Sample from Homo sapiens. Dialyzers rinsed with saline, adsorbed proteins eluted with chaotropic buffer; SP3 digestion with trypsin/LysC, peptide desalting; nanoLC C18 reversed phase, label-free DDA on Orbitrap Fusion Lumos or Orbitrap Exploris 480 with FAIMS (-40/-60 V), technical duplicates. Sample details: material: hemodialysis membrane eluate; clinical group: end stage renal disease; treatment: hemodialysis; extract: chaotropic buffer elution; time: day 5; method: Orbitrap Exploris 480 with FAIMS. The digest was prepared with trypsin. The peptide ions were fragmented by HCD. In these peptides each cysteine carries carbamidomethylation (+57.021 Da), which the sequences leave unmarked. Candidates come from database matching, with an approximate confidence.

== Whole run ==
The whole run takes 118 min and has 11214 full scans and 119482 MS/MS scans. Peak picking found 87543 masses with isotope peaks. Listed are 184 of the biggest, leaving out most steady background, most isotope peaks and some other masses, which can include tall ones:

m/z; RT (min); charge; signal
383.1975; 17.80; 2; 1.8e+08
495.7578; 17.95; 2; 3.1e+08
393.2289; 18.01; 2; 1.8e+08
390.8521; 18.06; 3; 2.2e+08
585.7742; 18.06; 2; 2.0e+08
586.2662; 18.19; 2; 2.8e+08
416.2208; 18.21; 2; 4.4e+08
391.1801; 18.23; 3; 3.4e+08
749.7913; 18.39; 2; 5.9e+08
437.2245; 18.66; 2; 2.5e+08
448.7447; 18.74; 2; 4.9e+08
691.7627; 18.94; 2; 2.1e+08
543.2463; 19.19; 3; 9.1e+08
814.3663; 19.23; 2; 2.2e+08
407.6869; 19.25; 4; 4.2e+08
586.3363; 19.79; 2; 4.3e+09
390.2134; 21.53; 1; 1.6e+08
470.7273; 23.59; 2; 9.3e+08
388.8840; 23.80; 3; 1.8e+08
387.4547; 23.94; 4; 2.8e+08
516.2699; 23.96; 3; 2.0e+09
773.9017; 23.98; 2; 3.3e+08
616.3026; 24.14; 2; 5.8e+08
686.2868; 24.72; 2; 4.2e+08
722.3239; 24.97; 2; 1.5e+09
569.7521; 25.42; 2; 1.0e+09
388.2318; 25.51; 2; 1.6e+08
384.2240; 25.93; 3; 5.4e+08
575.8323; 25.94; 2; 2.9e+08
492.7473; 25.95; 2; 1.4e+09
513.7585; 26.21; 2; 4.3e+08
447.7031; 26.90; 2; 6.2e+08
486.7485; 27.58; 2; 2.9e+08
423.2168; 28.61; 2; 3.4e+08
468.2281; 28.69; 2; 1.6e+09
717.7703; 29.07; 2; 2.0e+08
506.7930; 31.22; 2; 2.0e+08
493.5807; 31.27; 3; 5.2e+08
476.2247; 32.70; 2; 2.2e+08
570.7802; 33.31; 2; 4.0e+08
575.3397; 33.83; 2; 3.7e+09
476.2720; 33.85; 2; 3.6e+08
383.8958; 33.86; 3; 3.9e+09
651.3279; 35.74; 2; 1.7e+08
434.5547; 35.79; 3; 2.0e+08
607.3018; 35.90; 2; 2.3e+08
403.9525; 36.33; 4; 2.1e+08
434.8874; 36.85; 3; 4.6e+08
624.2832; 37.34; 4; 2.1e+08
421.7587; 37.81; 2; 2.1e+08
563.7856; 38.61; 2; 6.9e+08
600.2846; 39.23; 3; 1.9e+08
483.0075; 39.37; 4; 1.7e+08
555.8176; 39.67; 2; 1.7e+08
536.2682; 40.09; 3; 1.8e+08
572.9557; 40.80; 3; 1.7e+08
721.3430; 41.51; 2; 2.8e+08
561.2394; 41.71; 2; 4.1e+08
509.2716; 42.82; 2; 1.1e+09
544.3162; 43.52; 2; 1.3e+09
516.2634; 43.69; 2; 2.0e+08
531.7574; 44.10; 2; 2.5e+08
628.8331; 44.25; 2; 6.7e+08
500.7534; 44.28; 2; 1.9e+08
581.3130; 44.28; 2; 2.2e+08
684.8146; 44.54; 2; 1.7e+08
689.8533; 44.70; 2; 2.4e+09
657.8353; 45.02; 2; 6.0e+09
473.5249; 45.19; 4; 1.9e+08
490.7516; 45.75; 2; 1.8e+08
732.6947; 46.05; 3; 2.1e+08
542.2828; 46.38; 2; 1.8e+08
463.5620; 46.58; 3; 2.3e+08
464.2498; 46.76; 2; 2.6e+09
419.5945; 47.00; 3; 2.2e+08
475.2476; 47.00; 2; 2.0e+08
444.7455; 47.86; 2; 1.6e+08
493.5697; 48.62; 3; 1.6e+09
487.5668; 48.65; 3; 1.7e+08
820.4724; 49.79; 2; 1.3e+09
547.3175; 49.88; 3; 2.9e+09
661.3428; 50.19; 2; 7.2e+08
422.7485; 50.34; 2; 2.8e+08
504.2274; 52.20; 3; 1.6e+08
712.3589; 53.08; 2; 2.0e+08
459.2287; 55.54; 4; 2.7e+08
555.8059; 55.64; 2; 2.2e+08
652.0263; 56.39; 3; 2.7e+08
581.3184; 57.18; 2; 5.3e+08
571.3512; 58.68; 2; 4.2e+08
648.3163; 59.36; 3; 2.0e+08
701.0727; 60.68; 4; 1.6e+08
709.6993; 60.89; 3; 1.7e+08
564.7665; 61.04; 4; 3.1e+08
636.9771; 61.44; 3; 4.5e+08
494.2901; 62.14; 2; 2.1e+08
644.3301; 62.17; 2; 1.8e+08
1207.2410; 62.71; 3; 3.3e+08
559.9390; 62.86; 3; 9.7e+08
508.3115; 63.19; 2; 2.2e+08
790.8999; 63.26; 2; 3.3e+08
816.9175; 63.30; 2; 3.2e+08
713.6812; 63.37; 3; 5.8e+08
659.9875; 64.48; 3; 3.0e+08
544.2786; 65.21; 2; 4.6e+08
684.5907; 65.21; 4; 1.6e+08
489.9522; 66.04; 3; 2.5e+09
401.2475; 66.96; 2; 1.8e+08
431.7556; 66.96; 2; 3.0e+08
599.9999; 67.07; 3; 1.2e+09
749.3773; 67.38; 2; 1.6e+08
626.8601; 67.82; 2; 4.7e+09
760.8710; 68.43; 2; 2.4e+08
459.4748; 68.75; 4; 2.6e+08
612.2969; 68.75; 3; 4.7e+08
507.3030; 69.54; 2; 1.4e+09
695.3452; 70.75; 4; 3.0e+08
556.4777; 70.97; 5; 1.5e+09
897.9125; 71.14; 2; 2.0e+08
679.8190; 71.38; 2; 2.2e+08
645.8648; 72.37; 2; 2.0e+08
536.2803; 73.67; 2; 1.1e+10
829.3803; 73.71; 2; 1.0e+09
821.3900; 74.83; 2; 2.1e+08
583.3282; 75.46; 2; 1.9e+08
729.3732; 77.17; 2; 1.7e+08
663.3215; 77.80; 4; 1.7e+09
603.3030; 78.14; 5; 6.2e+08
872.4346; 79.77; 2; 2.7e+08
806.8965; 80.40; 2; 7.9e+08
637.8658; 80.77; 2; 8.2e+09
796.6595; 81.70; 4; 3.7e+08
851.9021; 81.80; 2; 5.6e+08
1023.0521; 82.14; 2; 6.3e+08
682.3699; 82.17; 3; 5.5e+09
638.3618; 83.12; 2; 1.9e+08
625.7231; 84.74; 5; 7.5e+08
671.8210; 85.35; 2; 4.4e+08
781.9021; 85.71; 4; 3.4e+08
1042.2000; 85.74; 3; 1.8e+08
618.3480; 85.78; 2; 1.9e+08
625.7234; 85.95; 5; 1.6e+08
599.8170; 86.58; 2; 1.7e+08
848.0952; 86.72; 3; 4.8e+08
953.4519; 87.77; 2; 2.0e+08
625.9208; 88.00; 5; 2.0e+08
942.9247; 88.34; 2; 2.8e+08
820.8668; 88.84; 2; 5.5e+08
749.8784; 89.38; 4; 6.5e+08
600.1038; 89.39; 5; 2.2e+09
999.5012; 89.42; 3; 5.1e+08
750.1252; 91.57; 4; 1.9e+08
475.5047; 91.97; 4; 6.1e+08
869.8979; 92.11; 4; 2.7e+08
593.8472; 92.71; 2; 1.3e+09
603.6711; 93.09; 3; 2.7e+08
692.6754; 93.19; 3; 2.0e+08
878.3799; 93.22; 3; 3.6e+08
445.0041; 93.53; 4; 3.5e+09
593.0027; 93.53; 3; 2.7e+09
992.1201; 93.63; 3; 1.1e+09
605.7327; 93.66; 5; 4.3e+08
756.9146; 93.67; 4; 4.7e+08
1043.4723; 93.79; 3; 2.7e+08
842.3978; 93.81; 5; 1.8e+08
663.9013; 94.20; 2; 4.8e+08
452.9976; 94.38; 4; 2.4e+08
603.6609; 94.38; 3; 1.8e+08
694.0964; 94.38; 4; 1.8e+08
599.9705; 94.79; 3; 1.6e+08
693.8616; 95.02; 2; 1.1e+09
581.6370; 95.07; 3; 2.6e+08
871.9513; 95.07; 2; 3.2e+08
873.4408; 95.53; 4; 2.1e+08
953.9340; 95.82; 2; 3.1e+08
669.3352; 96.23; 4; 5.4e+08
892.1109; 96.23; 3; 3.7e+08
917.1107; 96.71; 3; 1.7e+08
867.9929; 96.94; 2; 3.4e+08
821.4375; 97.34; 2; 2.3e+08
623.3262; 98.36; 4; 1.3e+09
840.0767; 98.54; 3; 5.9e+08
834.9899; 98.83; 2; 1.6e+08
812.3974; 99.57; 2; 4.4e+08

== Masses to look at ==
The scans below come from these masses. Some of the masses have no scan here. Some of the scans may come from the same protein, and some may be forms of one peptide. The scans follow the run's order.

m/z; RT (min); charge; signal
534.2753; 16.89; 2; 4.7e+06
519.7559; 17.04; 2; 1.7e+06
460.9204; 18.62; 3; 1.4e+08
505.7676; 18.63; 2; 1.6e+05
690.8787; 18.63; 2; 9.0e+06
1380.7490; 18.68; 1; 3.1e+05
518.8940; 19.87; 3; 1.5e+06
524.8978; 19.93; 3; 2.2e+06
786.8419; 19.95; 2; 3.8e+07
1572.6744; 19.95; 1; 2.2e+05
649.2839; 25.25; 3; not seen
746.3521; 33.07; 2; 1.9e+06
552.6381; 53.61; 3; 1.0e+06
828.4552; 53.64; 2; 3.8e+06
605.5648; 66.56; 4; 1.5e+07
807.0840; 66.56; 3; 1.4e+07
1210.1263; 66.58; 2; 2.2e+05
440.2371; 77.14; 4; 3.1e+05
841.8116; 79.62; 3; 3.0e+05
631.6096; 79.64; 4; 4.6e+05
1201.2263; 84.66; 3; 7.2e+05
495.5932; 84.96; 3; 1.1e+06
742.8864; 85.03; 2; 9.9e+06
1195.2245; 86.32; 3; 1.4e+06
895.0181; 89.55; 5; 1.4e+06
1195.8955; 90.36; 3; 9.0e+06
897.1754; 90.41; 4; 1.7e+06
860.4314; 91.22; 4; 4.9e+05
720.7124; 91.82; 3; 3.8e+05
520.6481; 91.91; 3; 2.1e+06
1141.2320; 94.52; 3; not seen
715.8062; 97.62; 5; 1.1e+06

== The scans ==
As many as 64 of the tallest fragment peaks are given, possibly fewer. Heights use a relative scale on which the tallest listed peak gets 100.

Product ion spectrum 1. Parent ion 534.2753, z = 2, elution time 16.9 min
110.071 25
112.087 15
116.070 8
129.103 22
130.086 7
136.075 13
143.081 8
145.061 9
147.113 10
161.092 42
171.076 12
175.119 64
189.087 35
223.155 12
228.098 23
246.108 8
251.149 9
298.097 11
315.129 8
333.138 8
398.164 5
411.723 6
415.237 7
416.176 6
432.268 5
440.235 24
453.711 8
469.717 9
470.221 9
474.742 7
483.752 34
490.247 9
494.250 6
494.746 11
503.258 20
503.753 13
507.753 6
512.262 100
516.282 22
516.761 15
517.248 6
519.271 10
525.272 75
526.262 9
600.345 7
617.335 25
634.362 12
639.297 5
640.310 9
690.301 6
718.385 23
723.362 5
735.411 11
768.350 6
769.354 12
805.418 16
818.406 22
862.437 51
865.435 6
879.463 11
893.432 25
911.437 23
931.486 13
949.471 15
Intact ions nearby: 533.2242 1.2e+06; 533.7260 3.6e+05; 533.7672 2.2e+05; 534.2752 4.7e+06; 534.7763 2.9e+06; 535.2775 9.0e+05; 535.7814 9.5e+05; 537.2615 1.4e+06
Peak assignments:
y1 175.119
y3 432.268
y5 634.362
y6 735.411
y7++ 411.723
y8 879.463
y8++ 440.235
y9++ 483.752
b2 189.087
b3 246.108
b4 333.138
b9 893.432
y3-NH3 415.237
y5-NH3 617.335
y6-NH3 718.385
y7-NH3 805.418
y8-NH3 862.437
y9-NH3 949.471
y9-H2O++ 474.742
b2-H2O 171.076
b3-H2O 228.098
b4-H2O 315.129
b5-H2O 416.176
a2 161.092
a9 865.435
p-H2O++ 525.272
SG internal 145.061
immonium R-NH3 112.087
Candidate: TSGSTTTTRR
Conf.: 99%
Protein: Fibrinogen alpha chain (FGA, P02671)

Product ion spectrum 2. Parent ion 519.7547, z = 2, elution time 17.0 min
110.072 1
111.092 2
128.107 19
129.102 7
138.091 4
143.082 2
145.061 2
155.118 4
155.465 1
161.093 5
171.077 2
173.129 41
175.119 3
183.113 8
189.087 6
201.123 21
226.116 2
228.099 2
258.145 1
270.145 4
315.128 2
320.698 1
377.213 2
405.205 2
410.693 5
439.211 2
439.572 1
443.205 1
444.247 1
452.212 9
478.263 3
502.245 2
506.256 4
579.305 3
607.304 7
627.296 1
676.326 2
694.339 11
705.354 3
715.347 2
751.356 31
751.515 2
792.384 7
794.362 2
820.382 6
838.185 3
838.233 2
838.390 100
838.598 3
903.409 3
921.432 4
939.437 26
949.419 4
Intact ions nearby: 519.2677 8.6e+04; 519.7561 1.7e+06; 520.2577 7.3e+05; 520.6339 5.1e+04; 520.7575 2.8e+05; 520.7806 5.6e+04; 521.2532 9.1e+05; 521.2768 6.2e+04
Peak assignments:
y1 175.119
y3 377.213
y4 506.256
y5 607.304
y6 694.339
y7 751.356
y8 838.390
y9 939.437
b2 201.123
y6-H2O 676.326
y8-H2O 820.382
y8-H2O++ 410.693
y9-H2O 921.432
b2-H2O 183.113
b3-H2O 270.145
a2 173.129
SG internal 145.061
TS-CO internal 161.093
TS-H2O internal 171.077
TS internal 189.087
Candidate: VTSGSTT(+27.99)TTR
Conf.: 30%
Lower-ranked matches: VTSGST(+27.99)TTTR (prob. 20%); VTSGSTTT(+27.99)TR (prob. 15%); VTSGSTTTT(+27.99)R (prob. 15%)
Protein: Fibrinogen alpha chain (FGA, P02671), if the peptide is right

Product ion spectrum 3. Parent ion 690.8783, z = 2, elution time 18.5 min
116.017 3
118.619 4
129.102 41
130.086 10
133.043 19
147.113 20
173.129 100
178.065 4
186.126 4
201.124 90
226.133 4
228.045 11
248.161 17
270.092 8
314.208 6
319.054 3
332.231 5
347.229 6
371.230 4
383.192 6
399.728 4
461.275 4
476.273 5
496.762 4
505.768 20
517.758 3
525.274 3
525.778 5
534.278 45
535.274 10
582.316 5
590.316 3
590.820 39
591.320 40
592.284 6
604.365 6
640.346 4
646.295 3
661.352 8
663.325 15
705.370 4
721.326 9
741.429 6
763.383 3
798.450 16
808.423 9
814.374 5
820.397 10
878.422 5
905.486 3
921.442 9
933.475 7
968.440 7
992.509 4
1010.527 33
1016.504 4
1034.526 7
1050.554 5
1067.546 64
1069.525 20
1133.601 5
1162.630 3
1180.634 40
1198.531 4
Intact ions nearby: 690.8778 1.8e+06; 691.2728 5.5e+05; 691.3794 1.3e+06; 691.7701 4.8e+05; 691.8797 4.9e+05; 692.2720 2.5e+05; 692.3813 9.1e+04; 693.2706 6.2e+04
Peak assignments:
y1 147.113
y2 248.161
y3 347.229
y4 476.273
y5 604.365
y6 741.429
y7 798.450
y7++ 399.728
y9 1010.527
y9++ 505.768
y10 1067.546
y10++ 534.278
y11 1180.634
y11++ 590.820
b2 201.124
b3 314.208
b4 371.230
b9 905.486
b10 1034.526
b11 1133.601
y1-H2O 129.102
y1-NH3 130.086
y9-H2O 992.509
y9-H2O++ 496.762
y10-H2O++ 525.274
y11-H2O 1162.630
a2 173.129
IGPD internal 383.192
y11++ M+1 591.320
Candidate: TVIGPDGHKEVTK
Conf.: 99%
Protein: Fibrinogen alpha chain (FGA, P02671)

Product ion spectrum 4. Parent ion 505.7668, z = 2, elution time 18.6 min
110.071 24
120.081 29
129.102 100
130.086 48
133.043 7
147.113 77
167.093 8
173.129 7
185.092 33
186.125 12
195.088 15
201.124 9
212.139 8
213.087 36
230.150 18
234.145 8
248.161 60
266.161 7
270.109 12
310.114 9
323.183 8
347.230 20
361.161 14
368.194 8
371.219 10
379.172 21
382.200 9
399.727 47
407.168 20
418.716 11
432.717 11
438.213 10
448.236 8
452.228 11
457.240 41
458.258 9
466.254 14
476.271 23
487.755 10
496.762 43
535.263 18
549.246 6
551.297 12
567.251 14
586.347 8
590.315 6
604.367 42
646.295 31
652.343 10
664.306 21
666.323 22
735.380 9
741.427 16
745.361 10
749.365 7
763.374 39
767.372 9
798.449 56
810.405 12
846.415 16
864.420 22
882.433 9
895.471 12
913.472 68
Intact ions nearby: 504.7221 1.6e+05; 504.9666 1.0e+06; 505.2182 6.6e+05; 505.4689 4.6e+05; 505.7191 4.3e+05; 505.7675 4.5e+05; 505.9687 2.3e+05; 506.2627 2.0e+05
Relative to scan 3, the neutral mass is about 370.22 Da lighter. The two peak together, so the shorter may have broken off the longer in the ion source. Recurring here: scan 3's y1, y2, y3, y4, y5, y6, y7 and y7++. Moved by the same mass: that scan's b9 to 535.263 (b5 here), b10 to 664.306 (b6 here), b11 to 763.374 (b7 here).
Peak assignments:
y1 147.113
y2 248.161
y3 347.230
y4 476.271
y5 604.367
y6 741.427
y6++ 371.219
y7 798.449
y7++ 399.727
y8 913.472
y8++ 457.240
b2 213.087
b3 270.109
b4 407.168
b5 535.263
b6 664.306
b7 763.374
b8 864.420
b8++ 432.717
y1-H2O 129.102
y1-NH3 130.086
y2-H2O 230.150
y4-H2O 458.258
y8-H2O 895.471
y8-H2O++ 448.236
b6-H2O 646.295
b7-H2O 745.361
b8-H2O 846.415
a2 185.092
a4 379.172
a7 735.380
p-H2O++ 496.762
GH-CO internal 167.093
VT-CO internal 173.129
GH internal 195.088
VT internal 201.124
HK internal 266.161
DGH internal 310.114
GHK internal 323.183
DGHK internal 438.213
GHKE internal 452.228
immonium H 110.071
Candidate: PDGHKEVTK
Conf.: 99%
Protein: Fibrinogen alpha chain (FGA, P02671)

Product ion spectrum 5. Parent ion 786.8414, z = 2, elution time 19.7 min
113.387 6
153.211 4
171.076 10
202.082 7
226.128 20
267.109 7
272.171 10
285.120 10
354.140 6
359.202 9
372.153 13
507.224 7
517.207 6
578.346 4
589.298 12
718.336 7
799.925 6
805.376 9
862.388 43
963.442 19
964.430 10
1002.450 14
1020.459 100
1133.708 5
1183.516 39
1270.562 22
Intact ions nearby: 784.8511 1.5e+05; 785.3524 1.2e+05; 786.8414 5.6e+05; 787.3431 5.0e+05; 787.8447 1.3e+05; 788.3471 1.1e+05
Peak assignments:
y2 272.171
y3 359.202
y5 589.298
y6 718.336
y7 805.376
y8 862.388
y9 963.442
y10 1020.459
y11 1183.516
y12 1270.562
b3 202.082
y10-H2O 1002.450
b4-H2O 285.120
b5-H2O 372.153
Candidate: GGSTSYGTGSETESPR
Conf.: 99%
Protein: Fibrinogen alpha chain (FGA, P02671)

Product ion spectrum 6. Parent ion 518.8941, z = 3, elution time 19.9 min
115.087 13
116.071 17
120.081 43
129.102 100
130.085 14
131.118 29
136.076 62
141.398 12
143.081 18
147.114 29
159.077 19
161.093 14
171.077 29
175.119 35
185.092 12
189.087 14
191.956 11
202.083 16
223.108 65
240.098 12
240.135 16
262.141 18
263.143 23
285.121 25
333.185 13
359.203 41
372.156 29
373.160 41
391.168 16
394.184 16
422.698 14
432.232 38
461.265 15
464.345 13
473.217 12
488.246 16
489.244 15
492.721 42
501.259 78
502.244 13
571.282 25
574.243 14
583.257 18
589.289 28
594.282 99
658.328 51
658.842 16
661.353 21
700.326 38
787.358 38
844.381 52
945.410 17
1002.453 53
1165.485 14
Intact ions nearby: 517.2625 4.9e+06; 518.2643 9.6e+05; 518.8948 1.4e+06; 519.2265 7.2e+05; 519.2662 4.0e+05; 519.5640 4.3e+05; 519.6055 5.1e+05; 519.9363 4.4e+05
Relative to scan 5, the neutral mass is about 18.01 Da lighter. Recurring here: scan 5's b3 and y3. Moved by the same mass: scan 5's y5 to 571.282, y6 to 700.326, y7 to 787.358, y8 to 844.381, y10 to 1002.453.
Peak assignments:
y1 175.119
y3 359.203
y4 488.246
y5 571.282
y6 700.326
y7 787.358
y7++ 394.184
y8 844.381
y8++ 422.698
y9++ 473.217
y10 1002.453
y11++ 583.257
b3 202.083
y10-H2O++ 492.721
b4-H2O 285.121
b5-H2O 372.156
immonium Y 136.076
Candidate: GGSTSYGTGSET(-18.01)ESPR
Conf.: 60%
Lower-ranked matches: GGSTSYGTGSE(-18.01)TESPR (prob. 25%)
Protein: Fibrinogen alpha chain (FGA, P02671)

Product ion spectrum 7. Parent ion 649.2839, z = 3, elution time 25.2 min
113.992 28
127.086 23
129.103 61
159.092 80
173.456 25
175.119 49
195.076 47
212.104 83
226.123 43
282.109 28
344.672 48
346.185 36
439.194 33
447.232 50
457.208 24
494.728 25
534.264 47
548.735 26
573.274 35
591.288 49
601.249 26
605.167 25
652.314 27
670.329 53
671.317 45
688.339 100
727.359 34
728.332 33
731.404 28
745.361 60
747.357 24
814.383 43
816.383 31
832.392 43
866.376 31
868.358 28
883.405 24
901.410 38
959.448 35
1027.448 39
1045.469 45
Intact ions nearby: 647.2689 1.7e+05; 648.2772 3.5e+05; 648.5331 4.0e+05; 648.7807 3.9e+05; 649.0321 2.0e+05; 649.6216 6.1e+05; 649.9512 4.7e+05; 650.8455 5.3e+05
Peak assignments:
y1 175.119
y3 346.185
y4 447.232
y5 534.264
y6 591.288
y7 688.339
y7++ 344.672
y8 745.361
y9 832.392
y10 901.410
y12 1045.469
b2 212.104
b5 457.208
y6-H2O 573.274
y7-H2O 670.329
y7-NH3 671.317
y8-H2O 727.359
y8-NH3 728.332
y9-H2O 814.383
y10-H2O 883.405
y12-H2O 1027.448
b2-NH3 195.076
b3-NH3 282.109
b5-H2O 439.194
immonium W 159.092
Candidate: NPSSAGSWNSGS(-18.01)SGPGSTGNR
Conf.: 45%
Lower-ranked matches: NPSSAGSWNSGSS(-18.01)GPGSTGNR (prob. 40%)
Protein: Fibrinogen alpha chain (FGA, P02671)

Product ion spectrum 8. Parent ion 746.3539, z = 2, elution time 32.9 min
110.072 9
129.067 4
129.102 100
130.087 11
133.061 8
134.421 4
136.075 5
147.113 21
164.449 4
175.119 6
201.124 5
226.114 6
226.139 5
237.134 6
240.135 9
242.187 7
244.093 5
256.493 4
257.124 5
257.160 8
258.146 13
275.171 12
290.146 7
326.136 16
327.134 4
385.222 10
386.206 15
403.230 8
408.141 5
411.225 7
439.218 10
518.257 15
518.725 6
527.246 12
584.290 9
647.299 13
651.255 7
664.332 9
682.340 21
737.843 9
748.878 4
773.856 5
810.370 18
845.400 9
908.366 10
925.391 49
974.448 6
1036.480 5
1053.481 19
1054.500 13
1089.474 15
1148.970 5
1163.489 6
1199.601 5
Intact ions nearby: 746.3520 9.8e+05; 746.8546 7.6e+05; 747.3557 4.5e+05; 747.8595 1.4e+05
Peak assignments:
y1 147.113
y2 275.171
y3 403.230
y4 518.257
y5 647.299
y6 810.370
y7 925.391
y8 1053.481
y8++ 527.246
b3 326.136
b4 439.218
b6 682.340
b7 845.400
b8 974.448
b9 1089.474
y1-H2O 129.102
y1-NH3 130.087
y2-H2O 257.160
y2-NH3 258.146
y3-H2O 385.222
y3-NH3 386.206
y7-NH3 908.366
b6-H2O 664.332
a4 411.225
p-NH3++ 737.843
LK internal 242.187
DQ internal 244.093
QQ internal 257.124
DYE internal 408.141
immonium Y 136.075
Candidate: (-18.01)-EVDLKDYEDQQK
Conf.: 75%
Protein: Fibrinogen alpha chain (FGA, P02671), if the peptide is right

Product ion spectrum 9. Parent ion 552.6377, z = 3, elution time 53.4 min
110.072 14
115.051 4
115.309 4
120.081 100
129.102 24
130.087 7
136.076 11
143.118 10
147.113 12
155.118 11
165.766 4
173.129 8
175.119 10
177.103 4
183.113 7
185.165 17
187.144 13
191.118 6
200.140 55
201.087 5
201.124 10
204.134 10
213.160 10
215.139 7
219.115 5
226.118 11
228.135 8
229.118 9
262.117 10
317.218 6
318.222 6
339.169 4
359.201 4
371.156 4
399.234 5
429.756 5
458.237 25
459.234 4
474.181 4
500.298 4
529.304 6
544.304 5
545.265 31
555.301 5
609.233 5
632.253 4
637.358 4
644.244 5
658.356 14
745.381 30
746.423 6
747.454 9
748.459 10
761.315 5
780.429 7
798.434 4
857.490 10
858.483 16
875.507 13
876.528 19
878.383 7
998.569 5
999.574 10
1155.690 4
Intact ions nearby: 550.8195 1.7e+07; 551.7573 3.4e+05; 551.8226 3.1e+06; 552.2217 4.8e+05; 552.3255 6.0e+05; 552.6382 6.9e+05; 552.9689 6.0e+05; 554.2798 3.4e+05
Peak assignments:
y1 175.119
y4 458.237
y5 545.265
y6 658.356
y7 745.381
y8 858.483
b2 213.160
b5 529.304
b8 798.434
b10 998.569
y11-H2O++ 555.301
b8-H2O 780.429
a2 185.165
SPGE internal 371.156
Candidate: VLTQSPATLSLSPGER
Conf.: 99%
Protein: Immunoglobulin kappa variable 3-11 (IGKV3-11, P04433) (or a close relative)

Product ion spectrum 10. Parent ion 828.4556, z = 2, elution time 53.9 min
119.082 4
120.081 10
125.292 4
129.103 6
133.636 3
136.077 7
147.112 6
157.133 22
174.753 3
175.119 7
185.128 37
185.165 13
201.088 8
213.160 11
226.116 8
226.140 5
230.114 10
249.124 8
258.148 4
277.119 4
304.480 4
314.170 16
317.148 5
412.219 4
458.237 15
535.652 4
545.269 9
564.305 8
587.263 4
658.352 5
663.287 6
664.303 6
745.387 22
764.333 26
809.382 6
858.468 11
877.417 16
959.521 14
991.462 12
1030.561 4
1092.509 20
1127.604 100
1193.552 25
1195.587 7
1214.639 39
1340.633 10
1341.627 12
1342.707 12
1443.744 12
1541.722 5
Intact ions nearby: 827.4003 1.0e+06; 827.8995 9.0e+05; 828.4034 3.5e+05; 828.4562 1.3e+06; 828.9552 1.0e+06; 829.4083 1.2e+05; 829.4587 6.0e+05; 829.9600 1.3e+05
Same neutral mass as scan 9, at another charge and at about the same time. Recurring here: scan 9's b2, y1, y4, y5, y6, y7 and y8.
Peak assignments:
y1 175.119
y4 458.237
y5 545.269
y6 658.352
y7 745.387
y8 858.468
y9 959.521
y10 1030.561
y11 1127.604
y11++ 564.305
y12 1214.639
y13 1342.707
y14 1443.744
b2 213.160
a2 185.165
TQ internal 230.114
TQS internal 317.148
Candidate: VLTQSPATLSLSPGER
Conf.: 99%
Protein: Immunoglobulin kappa variable 3-11 (IGKV3-11, P04433) (or a close relative)

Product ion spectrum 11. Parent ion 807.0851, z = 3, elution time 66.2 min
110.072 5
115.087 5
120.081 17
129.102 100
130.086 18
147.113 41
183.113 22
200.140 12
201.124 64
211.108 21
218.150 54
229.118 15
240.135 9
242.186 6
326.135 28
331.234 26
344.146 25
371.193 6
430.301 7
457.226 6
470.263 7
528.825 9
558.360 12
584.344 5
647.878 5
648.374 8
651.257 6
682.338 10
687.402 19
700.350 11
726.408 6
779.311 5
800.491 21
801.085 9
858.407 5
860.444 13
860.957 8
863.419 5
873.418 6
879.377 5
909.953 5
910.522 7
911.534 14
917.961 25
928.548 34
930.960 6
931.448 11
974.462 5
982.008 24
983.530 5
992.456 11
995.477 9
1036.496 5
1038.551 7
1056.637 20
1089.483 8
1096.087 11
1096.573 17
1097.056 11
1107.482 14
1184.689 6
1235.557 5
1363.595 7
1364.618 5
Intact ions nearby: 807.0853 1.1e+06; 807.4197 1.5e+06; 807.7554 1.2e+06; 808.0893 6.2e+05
Peak assignments:
y1 147.113
y2 218.150
y3 331.234
y4 430.301
y5 558.360
y6 687.402
y7 800.491
y8 928.548
y9 1056.637
y9++ 528.825
y10 1184.689
y14++ 860.444
y15++ 917.961
y16++ 982.008
y17++ 1038.551
b2 229.118
b3 344.146
b4 457.226
b6 700.350
b7 863.419
b8 992.456
b9 1107.482
b11 1363.595
b15++ 931.448
b16++ 995.477
y1-H2O 129.102
y1-NH3 130.086
y2-H2O 200.140
y10-NH3++ 584.344
y11-H2O++ 647.878
y11-NH3++ 648.374
b2-H2O 211.108
b3-H2O 326.135
b6-H2O 682.338
b9-H2O 1089.483
b14-NH3++ 858.407
b17-NH3++ 1036.496
a2 201.124
p-H2O+++ 801.085
LK internal 242.186
QLE internal 371.193
LEQV internal 470.263
Candidate: EVDLKDYEDQQKQLEQVIAK
Conf.: 99%
Protein: Fibrinogen alpha chain (FGA, P02671)

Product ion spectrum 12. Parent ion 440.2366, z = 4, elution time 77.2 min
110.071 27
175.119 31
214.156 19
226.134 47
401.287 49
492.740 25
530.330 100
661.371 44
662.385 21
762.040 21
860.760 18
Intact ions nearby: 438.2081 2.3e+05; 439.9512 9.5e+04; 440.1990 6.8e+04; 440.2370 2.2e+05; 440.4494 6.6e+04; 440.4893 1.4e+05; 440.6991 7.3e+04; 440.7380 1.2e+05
Peak assignments:
y1 175.119
y3 401.287
y4 530.330
y5 661.371
b9++ 492.740
immonium H 110.071
Candidate: KDSHSLTTNIMEILR
Conf.: 90%
Protein: Fibrinogen alpha chain (FGA, P02671)

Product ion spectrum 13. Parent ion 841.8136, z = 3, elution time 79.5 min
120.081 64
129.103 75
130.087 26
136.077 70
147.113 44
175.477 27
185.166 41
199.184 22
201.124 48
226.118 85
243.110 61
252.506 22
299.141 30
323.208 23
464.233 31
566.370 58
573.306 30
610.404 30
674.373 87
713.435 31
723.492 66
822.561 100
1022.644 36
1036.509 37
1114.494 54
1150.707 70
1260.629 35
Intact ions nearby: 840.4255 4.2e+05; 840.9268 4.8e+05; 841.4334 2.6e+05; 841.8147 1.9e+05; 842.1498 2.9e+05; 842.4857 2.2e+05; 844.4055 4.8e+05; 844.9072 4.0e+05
Peak assignments:
y1 147.113
y4 464.233
y6 674.373
y10++ 573.306
y11 1260.629
b5 610.404
b6 723.492
b7 822.561
b9 1022.644
b11 1150.707
y1-H2O 129.103
y1-NH3 130.087
QN internal 243.110
Candidate: RLNIIIVAEGAIDTQNKPITSEK
Conf.: 90%
Protein: ATP-dependent 6-phosphofructokinase, platelet type (PFKP, Q01813)

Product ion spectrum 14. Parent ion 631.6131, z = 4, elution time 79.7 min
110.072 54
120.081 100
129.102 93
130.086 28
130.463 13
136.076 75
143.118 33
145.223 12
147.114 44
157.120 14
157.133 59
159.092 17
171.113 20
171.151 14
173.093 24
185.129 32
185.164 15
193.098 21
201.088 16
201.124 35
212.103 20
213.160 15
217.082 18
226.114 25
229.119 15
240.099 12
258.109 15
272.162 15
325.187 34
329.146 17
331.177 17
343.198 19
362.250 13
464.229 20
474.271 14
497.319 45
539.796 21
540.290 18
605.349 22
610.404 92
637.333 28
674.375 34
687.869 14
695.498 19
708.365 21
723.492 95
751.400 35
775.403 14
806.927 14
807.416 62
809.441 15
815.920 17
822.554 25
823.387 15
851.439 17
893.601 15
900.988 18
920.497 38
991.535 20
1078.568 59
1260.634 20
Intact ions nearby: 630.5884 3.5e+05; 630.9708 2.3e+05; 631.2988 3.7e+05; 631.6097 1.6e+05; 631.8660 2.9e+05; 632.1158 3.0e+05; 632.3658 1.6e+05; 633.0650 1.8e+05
The same neutral mass as scan 13, at another charge and at about the same time. Recurring here: that scan's b5, b6, b7, y1, y4, y6 and y11.
Peak assignments:
y1 147.114
y4 464.229
y6 674.375
y11 1260.634
y14++ 751.400
y15++ 815.920
y16++ 851.439
y17++ 900.988
b4 497.319
b5 610.404
b6 723.492
b6++ 362.250
b7 822.554
b8 893.601
y1-H2O 129.102
y1-NH3 130.086
y3-H2O++ 173.093
y15-H2O++ 806.927
y15-NH3++ 807.416
a6 695.498
AEG-H2O internal 240.099
AEG internal 258.109
AEGA internal 329.146
Candidate: RLNIIIVAEGAIDTQNKPITSEK
Conf.: 90%
Protein: ATP-dependent 6-phosphofructokinase, platelet type (PFKP, Q01813)

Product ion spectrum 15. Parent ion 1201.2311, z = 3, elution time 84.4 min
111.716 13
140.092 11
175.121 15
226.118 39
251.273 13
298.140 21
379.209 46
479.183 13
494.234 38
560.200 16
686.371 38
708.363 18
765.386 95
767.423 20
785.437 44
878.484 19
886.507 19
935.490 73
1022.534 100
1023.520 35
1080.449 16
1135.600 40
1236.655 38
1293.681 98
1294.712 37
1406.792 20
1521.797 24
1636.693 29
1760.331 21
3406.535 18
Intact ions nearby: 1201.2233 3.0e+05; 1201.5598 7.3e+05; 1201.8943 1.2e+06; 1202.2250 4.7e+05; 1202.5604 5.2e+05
Peak assignments:
y1 175.121
y3 379.209
y4 494.234
y6 708.363
y7 765.386
y8 878.484
y9 935.490
y10 1022.534
y11 1135.600
y12 1236.655
y13 1293.681
y15 1521.797
b6 686.371
b7 785.437
b15 1636.693
b7-H2O 767.423
PEA internal 298.140
PEAM(+15.99)D internal 560.200
Candidate: EVTKEVVTSEDGSDCPEAM(+15.99)DLGTLSGIGTLDGFR
Conf.: 90%
Protein: Fibrinogen alpha chain (FGA, P02671)

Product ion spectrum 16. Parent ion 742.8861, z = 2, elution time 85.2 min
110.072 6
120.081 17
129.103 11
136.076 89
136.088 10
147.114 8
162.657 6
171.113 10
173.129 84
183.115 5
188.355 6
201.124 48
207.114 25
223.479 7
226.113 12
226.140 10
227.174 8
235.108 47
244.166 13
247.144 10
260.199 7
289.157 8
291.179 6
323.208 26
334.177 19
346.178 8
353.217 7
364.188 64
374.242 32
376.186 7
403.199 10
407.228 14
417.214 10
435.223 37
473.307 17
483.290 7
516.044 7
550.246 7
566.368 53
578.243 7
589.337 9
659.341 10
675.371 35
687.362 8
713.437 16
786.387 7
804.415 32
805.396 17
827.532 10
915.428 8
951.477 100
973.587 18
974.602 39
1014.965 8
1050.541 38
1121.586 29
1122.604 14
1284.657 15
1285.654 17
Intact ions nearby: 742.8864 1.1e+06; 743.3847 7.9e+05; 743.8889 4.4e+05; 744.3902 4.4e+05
Peak assignments:
y1 147.114
y2 260.199
y3 374.242
y4 473.307
y6 675.371
y7 804.415
y8 951.477
y9 1050.541
y10 1121.586
y11 1284.657
b2 201.124
b3 364.188
b4 435.223
y1-H2O 129.103
y7-H2O 786.387
b2-H2O 183.115
b3-H2O 346.178
b4-H2O 417.214
a2 173.129
a4 407.228
AV internal 171.113
YA-CO internal 207.114
YA internal 235.108
VF internal 247.144
YAV internal 334.177
VFE internal 376.186
immonium F 120.081
immonium Y 136.076
y11 M+1 1285.654
Candidate: SIYAVFESDVNLK
Conf.: 99%
Protein: Platelet glycoprotein 4 (CD36, P16671)

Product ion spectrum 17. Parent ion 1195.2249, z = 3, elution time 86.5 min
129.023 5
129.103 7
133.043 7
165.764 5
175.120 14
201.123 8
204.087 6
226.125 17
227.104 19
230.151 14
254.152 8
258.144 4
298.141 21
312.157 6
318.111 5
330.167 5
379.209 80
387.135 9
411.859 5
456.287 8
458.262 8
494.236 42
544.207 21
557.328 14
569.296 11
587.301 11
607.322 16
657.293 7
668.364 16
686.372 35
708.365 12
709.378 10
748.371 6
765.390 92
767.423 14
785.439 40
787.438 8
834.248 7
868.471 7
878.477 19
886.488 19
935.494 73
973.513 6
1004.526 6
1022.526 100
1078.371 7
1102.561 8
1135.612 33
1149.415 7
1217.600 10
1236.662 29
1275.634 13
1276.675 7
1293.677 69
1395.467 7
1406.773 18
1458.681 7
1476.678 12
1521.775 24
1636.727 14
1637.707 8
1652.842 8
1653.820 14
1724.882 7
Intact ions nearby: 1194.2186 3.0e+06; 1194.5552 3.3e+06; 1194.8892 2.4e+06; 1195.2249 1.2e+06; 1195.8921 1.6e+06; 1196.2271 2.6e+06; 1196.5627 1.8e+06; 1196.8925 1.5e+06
Peak assignments: -
Candidate: unidentified

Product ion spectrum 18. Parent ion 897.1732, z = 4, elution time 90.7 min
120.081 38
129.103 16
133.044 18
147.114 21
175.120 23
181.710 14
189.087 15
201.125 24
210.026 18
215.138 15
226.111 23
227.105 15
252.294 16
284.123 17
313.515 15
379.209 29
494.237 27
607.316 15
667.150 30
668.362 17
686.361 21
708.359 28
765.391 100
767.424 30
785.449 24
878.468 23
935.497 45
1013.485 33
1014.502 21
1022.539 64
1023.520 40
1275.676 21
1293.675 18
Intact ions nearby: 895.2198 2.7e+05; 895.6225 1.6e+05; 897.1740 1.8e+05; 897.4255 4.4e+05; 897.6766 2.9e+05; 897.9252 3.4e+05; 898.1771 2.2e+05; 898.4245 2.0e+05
Against scan 15, the neutral mass is about 16.01 Da lighter. The peaks in common include that scan's y3, y4, y6, y7, y8, y9, y10 and y13.
Peak assignments:
y1 175.120
y3 379.209
y4 494.237
y5 607.316
y6 708.359
y7 765.391
y8 878.468
y9 935.497
y10 1022.539
y13 1293.675
b6 686.361
b7 785.449
y13-H2O 1275.676
b6-H2O 668.362
b7-H2O 767.424
a2 201.125
TS internal 189.087
TL internal 215.138
PE internal 227.105
immonium F 120.081
immonium C(cam) 133.044
Candidate: EVTKEVVTSEDGSDCPEAMDLGTLSGIGTLDGFR
Conf.: 90%
Protein: Fibrinogen alpha chain (FGA, P02671)

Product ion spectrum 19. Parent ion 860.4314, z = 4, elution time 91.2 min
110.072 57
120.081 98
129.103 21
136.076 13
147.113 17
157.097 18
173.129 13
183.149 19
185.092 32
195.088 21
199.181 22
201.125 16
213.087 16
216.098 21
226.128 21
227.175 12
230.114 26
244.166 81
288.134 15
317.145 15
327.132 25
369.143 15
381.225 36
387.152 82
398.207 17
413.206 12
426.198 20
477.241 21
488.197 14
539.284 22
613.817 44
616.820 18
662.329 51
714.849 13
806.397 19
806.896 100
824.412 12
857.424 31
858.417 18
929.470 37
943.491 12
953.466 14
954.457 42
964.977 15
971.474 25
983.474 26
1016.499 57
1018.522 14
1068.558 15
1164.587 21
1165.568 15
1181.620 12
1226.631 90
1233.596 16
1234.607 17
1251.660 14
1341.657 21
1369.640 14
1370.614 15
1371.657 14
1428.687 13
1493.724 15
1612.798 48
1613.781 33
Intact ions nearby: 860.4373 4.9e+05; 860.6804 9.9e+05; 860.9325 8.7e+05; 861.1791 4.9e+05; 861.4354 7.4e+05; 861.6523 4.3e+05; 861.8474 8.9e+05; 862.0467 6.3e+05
Peak assignments:
y1 147.113
y2 244.166
y3 381.225
y7 929.470
y8 1016.499
y10 1226.631
y10++ 613.817
y11 1341.657
y12 1428.687
y12++ 714.849
y14 1612.798
y14++ 806.896
y15++ 857.424
y17++ 964.977
y22++ 1234.607
b2 230.114
b7 824.412
b8 971.474
b10 1181.620
y1-H2O 129.103
y11-H2O++ 662.329
b2-NH3 213.087
b3-NH3 327.132
b4-NH3 426.198
b5-NH3 539.284
b7-H2O 806.397
b8-H2O 953.466
b8-NH3 954.457
b8-H2O++ 477.241
b10-NH3 1164.587
b13-NH3 1493.724
a8 943.491
PS-CO internal 157.097
LS-CO internal 173.129
PS internal 185.092
LS internal 201.125
TN internal 216.098
SQT internal 317.145
PSSD internal 387.152
SDPL internal 413.206
immonium H 110.072
immonium F 120.081
Candidate: QTNVLMHFPLSLESQTPSSDPLSCQFLHPK
Conf.: 99%
Protein: Apolipoprotein F (APOF, Q13790)

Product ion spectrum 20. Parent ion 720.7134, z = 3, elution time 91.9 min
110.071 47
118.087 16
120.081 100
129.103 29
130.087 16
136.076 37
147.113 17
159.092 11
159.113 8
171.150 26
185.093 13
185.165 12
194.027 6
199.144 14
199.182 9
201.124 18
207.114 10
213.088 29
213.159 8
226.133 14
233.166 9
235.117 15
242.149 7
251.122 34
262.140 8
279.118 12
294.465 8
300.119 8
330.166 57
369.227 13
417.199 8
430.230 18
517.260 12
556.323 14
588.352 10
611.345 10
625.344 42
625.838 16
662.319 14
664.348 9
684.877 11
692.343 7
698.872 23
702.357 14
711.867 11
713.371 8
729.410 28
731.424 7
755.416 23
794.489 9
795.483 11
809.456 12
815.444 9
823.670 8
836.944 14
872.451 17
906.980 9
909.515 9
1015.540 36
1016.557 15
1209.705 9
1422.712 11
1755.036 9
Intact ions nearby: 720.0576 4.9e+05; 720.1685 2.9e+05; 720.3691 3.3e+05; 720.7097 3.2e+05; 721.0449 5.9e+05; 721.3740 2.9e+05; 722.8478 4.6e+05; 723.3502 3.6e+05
Peak assignments:
y1 118.087
y3 330.166
y4 417.199
b6 702.357
b7 815.444
b9 1015.540
b11++ 625.344
b12++ 698.872
b13++ 755.416
b14++ 836.944
b15++ 872.451
y12-H2O++ 664.348
b16-H2O++ 906.980
SP internal 185.093
IS internal 201.124
PD internal 213.088
PH internal 235.117
SPD internal 300.119
immonium H 110.071
immonium F 120.081
immonium Y 136.076
Candidate: EGRPVYISLPHFLYASPDV
Conf.: 99%
Protein: Platelet glycoprotein 4 (CD36, P16671)

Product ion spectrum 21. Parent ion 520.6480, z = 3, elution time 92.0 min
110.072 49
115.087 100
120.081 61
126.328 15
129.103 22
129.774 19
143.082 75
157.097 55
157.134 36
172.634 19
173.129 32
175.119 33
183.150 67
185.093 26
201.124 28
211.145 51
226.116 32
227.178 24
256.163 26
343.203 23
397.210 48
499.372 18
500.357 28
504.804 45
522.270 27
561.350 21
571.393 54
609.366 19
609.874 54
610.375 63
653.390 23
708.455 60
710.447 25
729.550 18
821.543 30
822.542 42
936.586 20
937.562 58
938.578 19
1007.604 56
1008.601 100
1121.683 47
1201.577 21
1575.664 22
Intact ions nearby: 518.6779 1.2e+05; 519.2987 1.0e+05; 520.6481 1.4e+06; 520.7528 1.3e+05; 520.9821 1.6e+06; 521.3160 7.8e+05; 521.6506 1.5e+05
Peak assignments:
y1 175.119
y4 500.357
y5 571.393
y6 708.455
y7 821.543
y9 1007.604
y11++ 609.366
b2 143.082
b3 256.163
b4 343.203
a2 115.087
PLAD internal 397.210
immonium H 110.072
Candidate: AALSPLADLHALVLR
Conf.: 99%
Protein: Hemoglobin subunit mu (HBM, Q6B0K9) (or a close relative)

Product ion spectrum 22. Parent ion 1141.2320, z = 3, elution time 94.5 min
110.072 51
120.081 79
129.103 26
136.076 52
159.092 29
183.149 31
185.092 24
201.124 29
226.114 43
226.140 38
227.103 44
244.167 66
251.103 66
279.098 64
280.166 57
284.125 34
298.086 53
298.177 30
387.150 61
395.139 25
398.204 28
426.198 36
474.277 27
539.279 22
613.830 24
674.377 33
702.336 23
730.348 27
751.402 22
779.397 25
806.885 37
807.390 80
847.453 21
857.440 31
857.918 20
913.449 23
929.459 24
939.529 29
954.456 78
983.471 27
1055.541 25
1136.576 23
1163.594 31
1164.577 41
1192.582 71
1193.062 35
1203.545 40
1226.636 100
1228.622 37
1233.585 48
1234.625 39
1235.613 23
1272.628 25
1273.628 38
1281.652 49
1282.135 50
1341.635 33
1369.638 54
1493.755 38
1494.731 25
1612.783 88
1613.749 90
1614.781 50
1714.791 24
Against scan 19, the neutral mass is about 17.02 Da lighter. Shared peaks include that scan's y2, y7, y10, y10++, y14, y14++ and y22++. Shifted by that mass: that scan's b7 to 807.390, b8 to 954.456, b10 to 1164.577.
Peak assignments:
y2 244.167
y7 929.459
y10 1226.636
y10++ 613.830
y14 1612.783
y14++ 806.885
y22++ 1234.625
b4 426.198
b5 539.279
b7 807.390
b8 954.456
b10 1164.577
b13 1493.755
y1-H2O 129.103
b11-H2O 1233.585
a2 185.092
a4 398.204
PLS-H2O internal 280.166
PLS internal 298.177
PSSD internal 387.150
immonium H 110.072
immonium F 120.081
Candidate: (-17.03)-QTNVLMHFPLSLESQTPSSDPLSCQFLHPK
Conf.: 90%
Protein: Apolipoprotein F (APOF, Q13790)

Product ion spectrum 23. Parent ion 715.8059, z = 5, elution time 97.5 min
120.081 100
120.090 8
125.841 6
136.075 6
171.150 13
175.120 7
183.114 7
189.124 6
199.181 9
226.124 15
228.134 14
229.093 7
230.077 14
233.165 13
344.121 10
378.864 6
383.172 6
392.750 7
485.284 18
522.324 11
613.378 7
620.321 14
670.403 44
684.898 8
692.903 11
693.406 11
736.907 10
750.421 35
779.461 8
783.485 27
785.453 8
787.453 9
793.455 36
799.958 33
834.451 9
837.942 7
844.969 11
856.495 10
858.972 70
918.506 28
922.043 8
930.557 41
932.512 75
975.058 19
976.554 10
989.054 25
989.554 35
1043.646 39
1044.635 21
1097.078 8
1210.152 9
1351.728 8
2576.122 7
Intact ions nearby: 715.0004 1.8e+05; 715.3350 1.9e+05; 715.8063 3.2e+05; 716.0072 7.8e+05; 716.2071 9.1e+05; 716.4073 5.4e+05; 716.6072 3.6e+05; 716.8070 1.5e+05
Peak assignments:
y4 485.284
y5 613.378
y6 670.403
y7 783.485
y8 930.557
y9 1043.646
y9++ 522.324
y12++ 692.903
y13++ 750.421
y14++ 799.958
y15++ 856.495
b2 228.134
b12++ 736.907
b13++ 793.455
b14++ 858.972
b15++ 932.512
b16++ 989.054
b20++ 1210.152
NN internal 229.093
DN internal 230.077
DNN internal 344.121
immonium F 120.081
y12++ M+1 693.406
b16++ M+1 989.554
Candidate: LNSQRLVFNRPFLMFIVDNNILFLGKVNRP
Conf.: 99%
Protein: Plasma serine protease inhibitor (SERPINA5, P05154)

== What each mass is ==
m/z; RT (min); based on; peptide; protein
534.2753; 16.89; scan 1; TSGSTTTTRR; FGA
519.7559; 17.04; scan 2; VTSGSTT(+27.99)TTR (only a guess); FGA, if the peptide is right
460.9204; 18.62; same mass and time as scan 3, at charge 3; TVIGPDGHKEVTK; FGA
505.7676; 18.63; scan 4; PDGHKEVTK; FGA
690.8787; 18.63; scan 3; TVIGPDGHKEVTK; FGA
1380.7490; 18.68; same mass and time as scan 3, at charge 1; TVIGPDGHKEVTK; FGA
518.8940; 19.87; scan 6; GGSTSYGTGSET(-18.01)ESPR (site uncertain); FGA
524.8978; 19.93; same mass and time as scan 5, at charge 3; GGSTSYGTGSETESPR; FGA
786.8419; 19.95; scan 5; GGSTSYGTGSETESPR; FGA
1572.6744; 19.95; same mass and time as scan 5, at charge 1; GGSTSYGTGSETESPR; FGA
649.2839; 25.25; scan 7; NPSSAGSWNSGS(-18.01)SGPGSTGNR (site uncertain); FGA
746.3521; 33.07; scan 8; (-18.01)-EVDLKDYEDQQK (uncertain); FGA, if the peptide is right
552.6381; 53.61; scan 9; VLTQSPATLSLSPGER; IGKV3-11 (or a close relative)
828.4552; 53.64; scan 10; VLTQSPATLSLSPGER; IGKV3-11 (or a close relative)
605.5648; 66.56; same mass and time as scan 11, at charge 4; EVDLKDYEDQQKQLEQVIAK; FGA
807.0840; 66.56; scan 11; EVDLKDYEDQQKQLEQVIAK; FGA
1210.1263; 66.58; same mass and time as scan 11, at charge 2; EVDLKDYEDQQKQLEQVIAK; FGA
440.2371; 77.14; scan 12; KDSHSLTTNIMEILR; FGA
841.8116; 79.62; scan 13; RLNIIIVAEGAIDTQNKPITSEK; PFKP
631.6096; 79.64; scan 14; RLNIIIVAEGAIDTQNKPITSEK; PFKP
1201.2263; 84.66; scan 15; EVTKEVVTSEDGSDCPEAM(+15.99)DLGTLSGIGTLDGFR; FGA
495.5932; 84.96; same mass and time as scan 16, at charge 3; SIYAVFESDVNLK; CD36
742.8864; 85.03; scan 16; SIYAVFESDVNLK; CD36
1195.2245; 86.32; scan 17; unknown; -
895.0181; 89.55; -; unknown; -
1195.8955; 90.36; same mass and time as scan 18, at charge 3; EVTKEVVTSEDGSDCPEAMDLGTLSGIGTLDGFR; FGA
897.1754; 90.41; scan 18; EVTKEVVTSEDGSDCPEAMDLGTLSGIGTLDGFR; FGA
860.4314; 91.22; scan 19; QTNVLMHFPLSLESQTPSSDPLSCQFLHPK; APOF
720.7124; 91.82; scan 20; EGRPVYISLPHFLYASPDV; CD36
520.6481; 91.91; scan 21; AALSPLADLHALVLR; HBM (or a close relative)
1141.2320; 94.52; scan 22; (-17.03)-QTNVLMHFPLSLESQTPSSDPLSCQFLHPK; APOF
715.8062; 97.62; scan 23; LNSQRLVFNRPFLMFIVDNNILFLGKVNRP; SERPINA5

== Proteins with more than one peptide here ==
- Scans 1, 3, 4, 5, 6, 7, 11, 12, 15 and 18: 8 peptides of Fibrinogen alpha chain (FGA, P02671). These scans cover residues 100-114, 191-210, 272-308, 450-459 and 468-510 of its 866 residues. Scans 2 and 8 may belong here too.
- Scans 16 and 20: 2 peptides of Platelet glycoprotein 4 (CD36, P16671). These scans cover residues 274-286 and 335-353 of its 472 residues.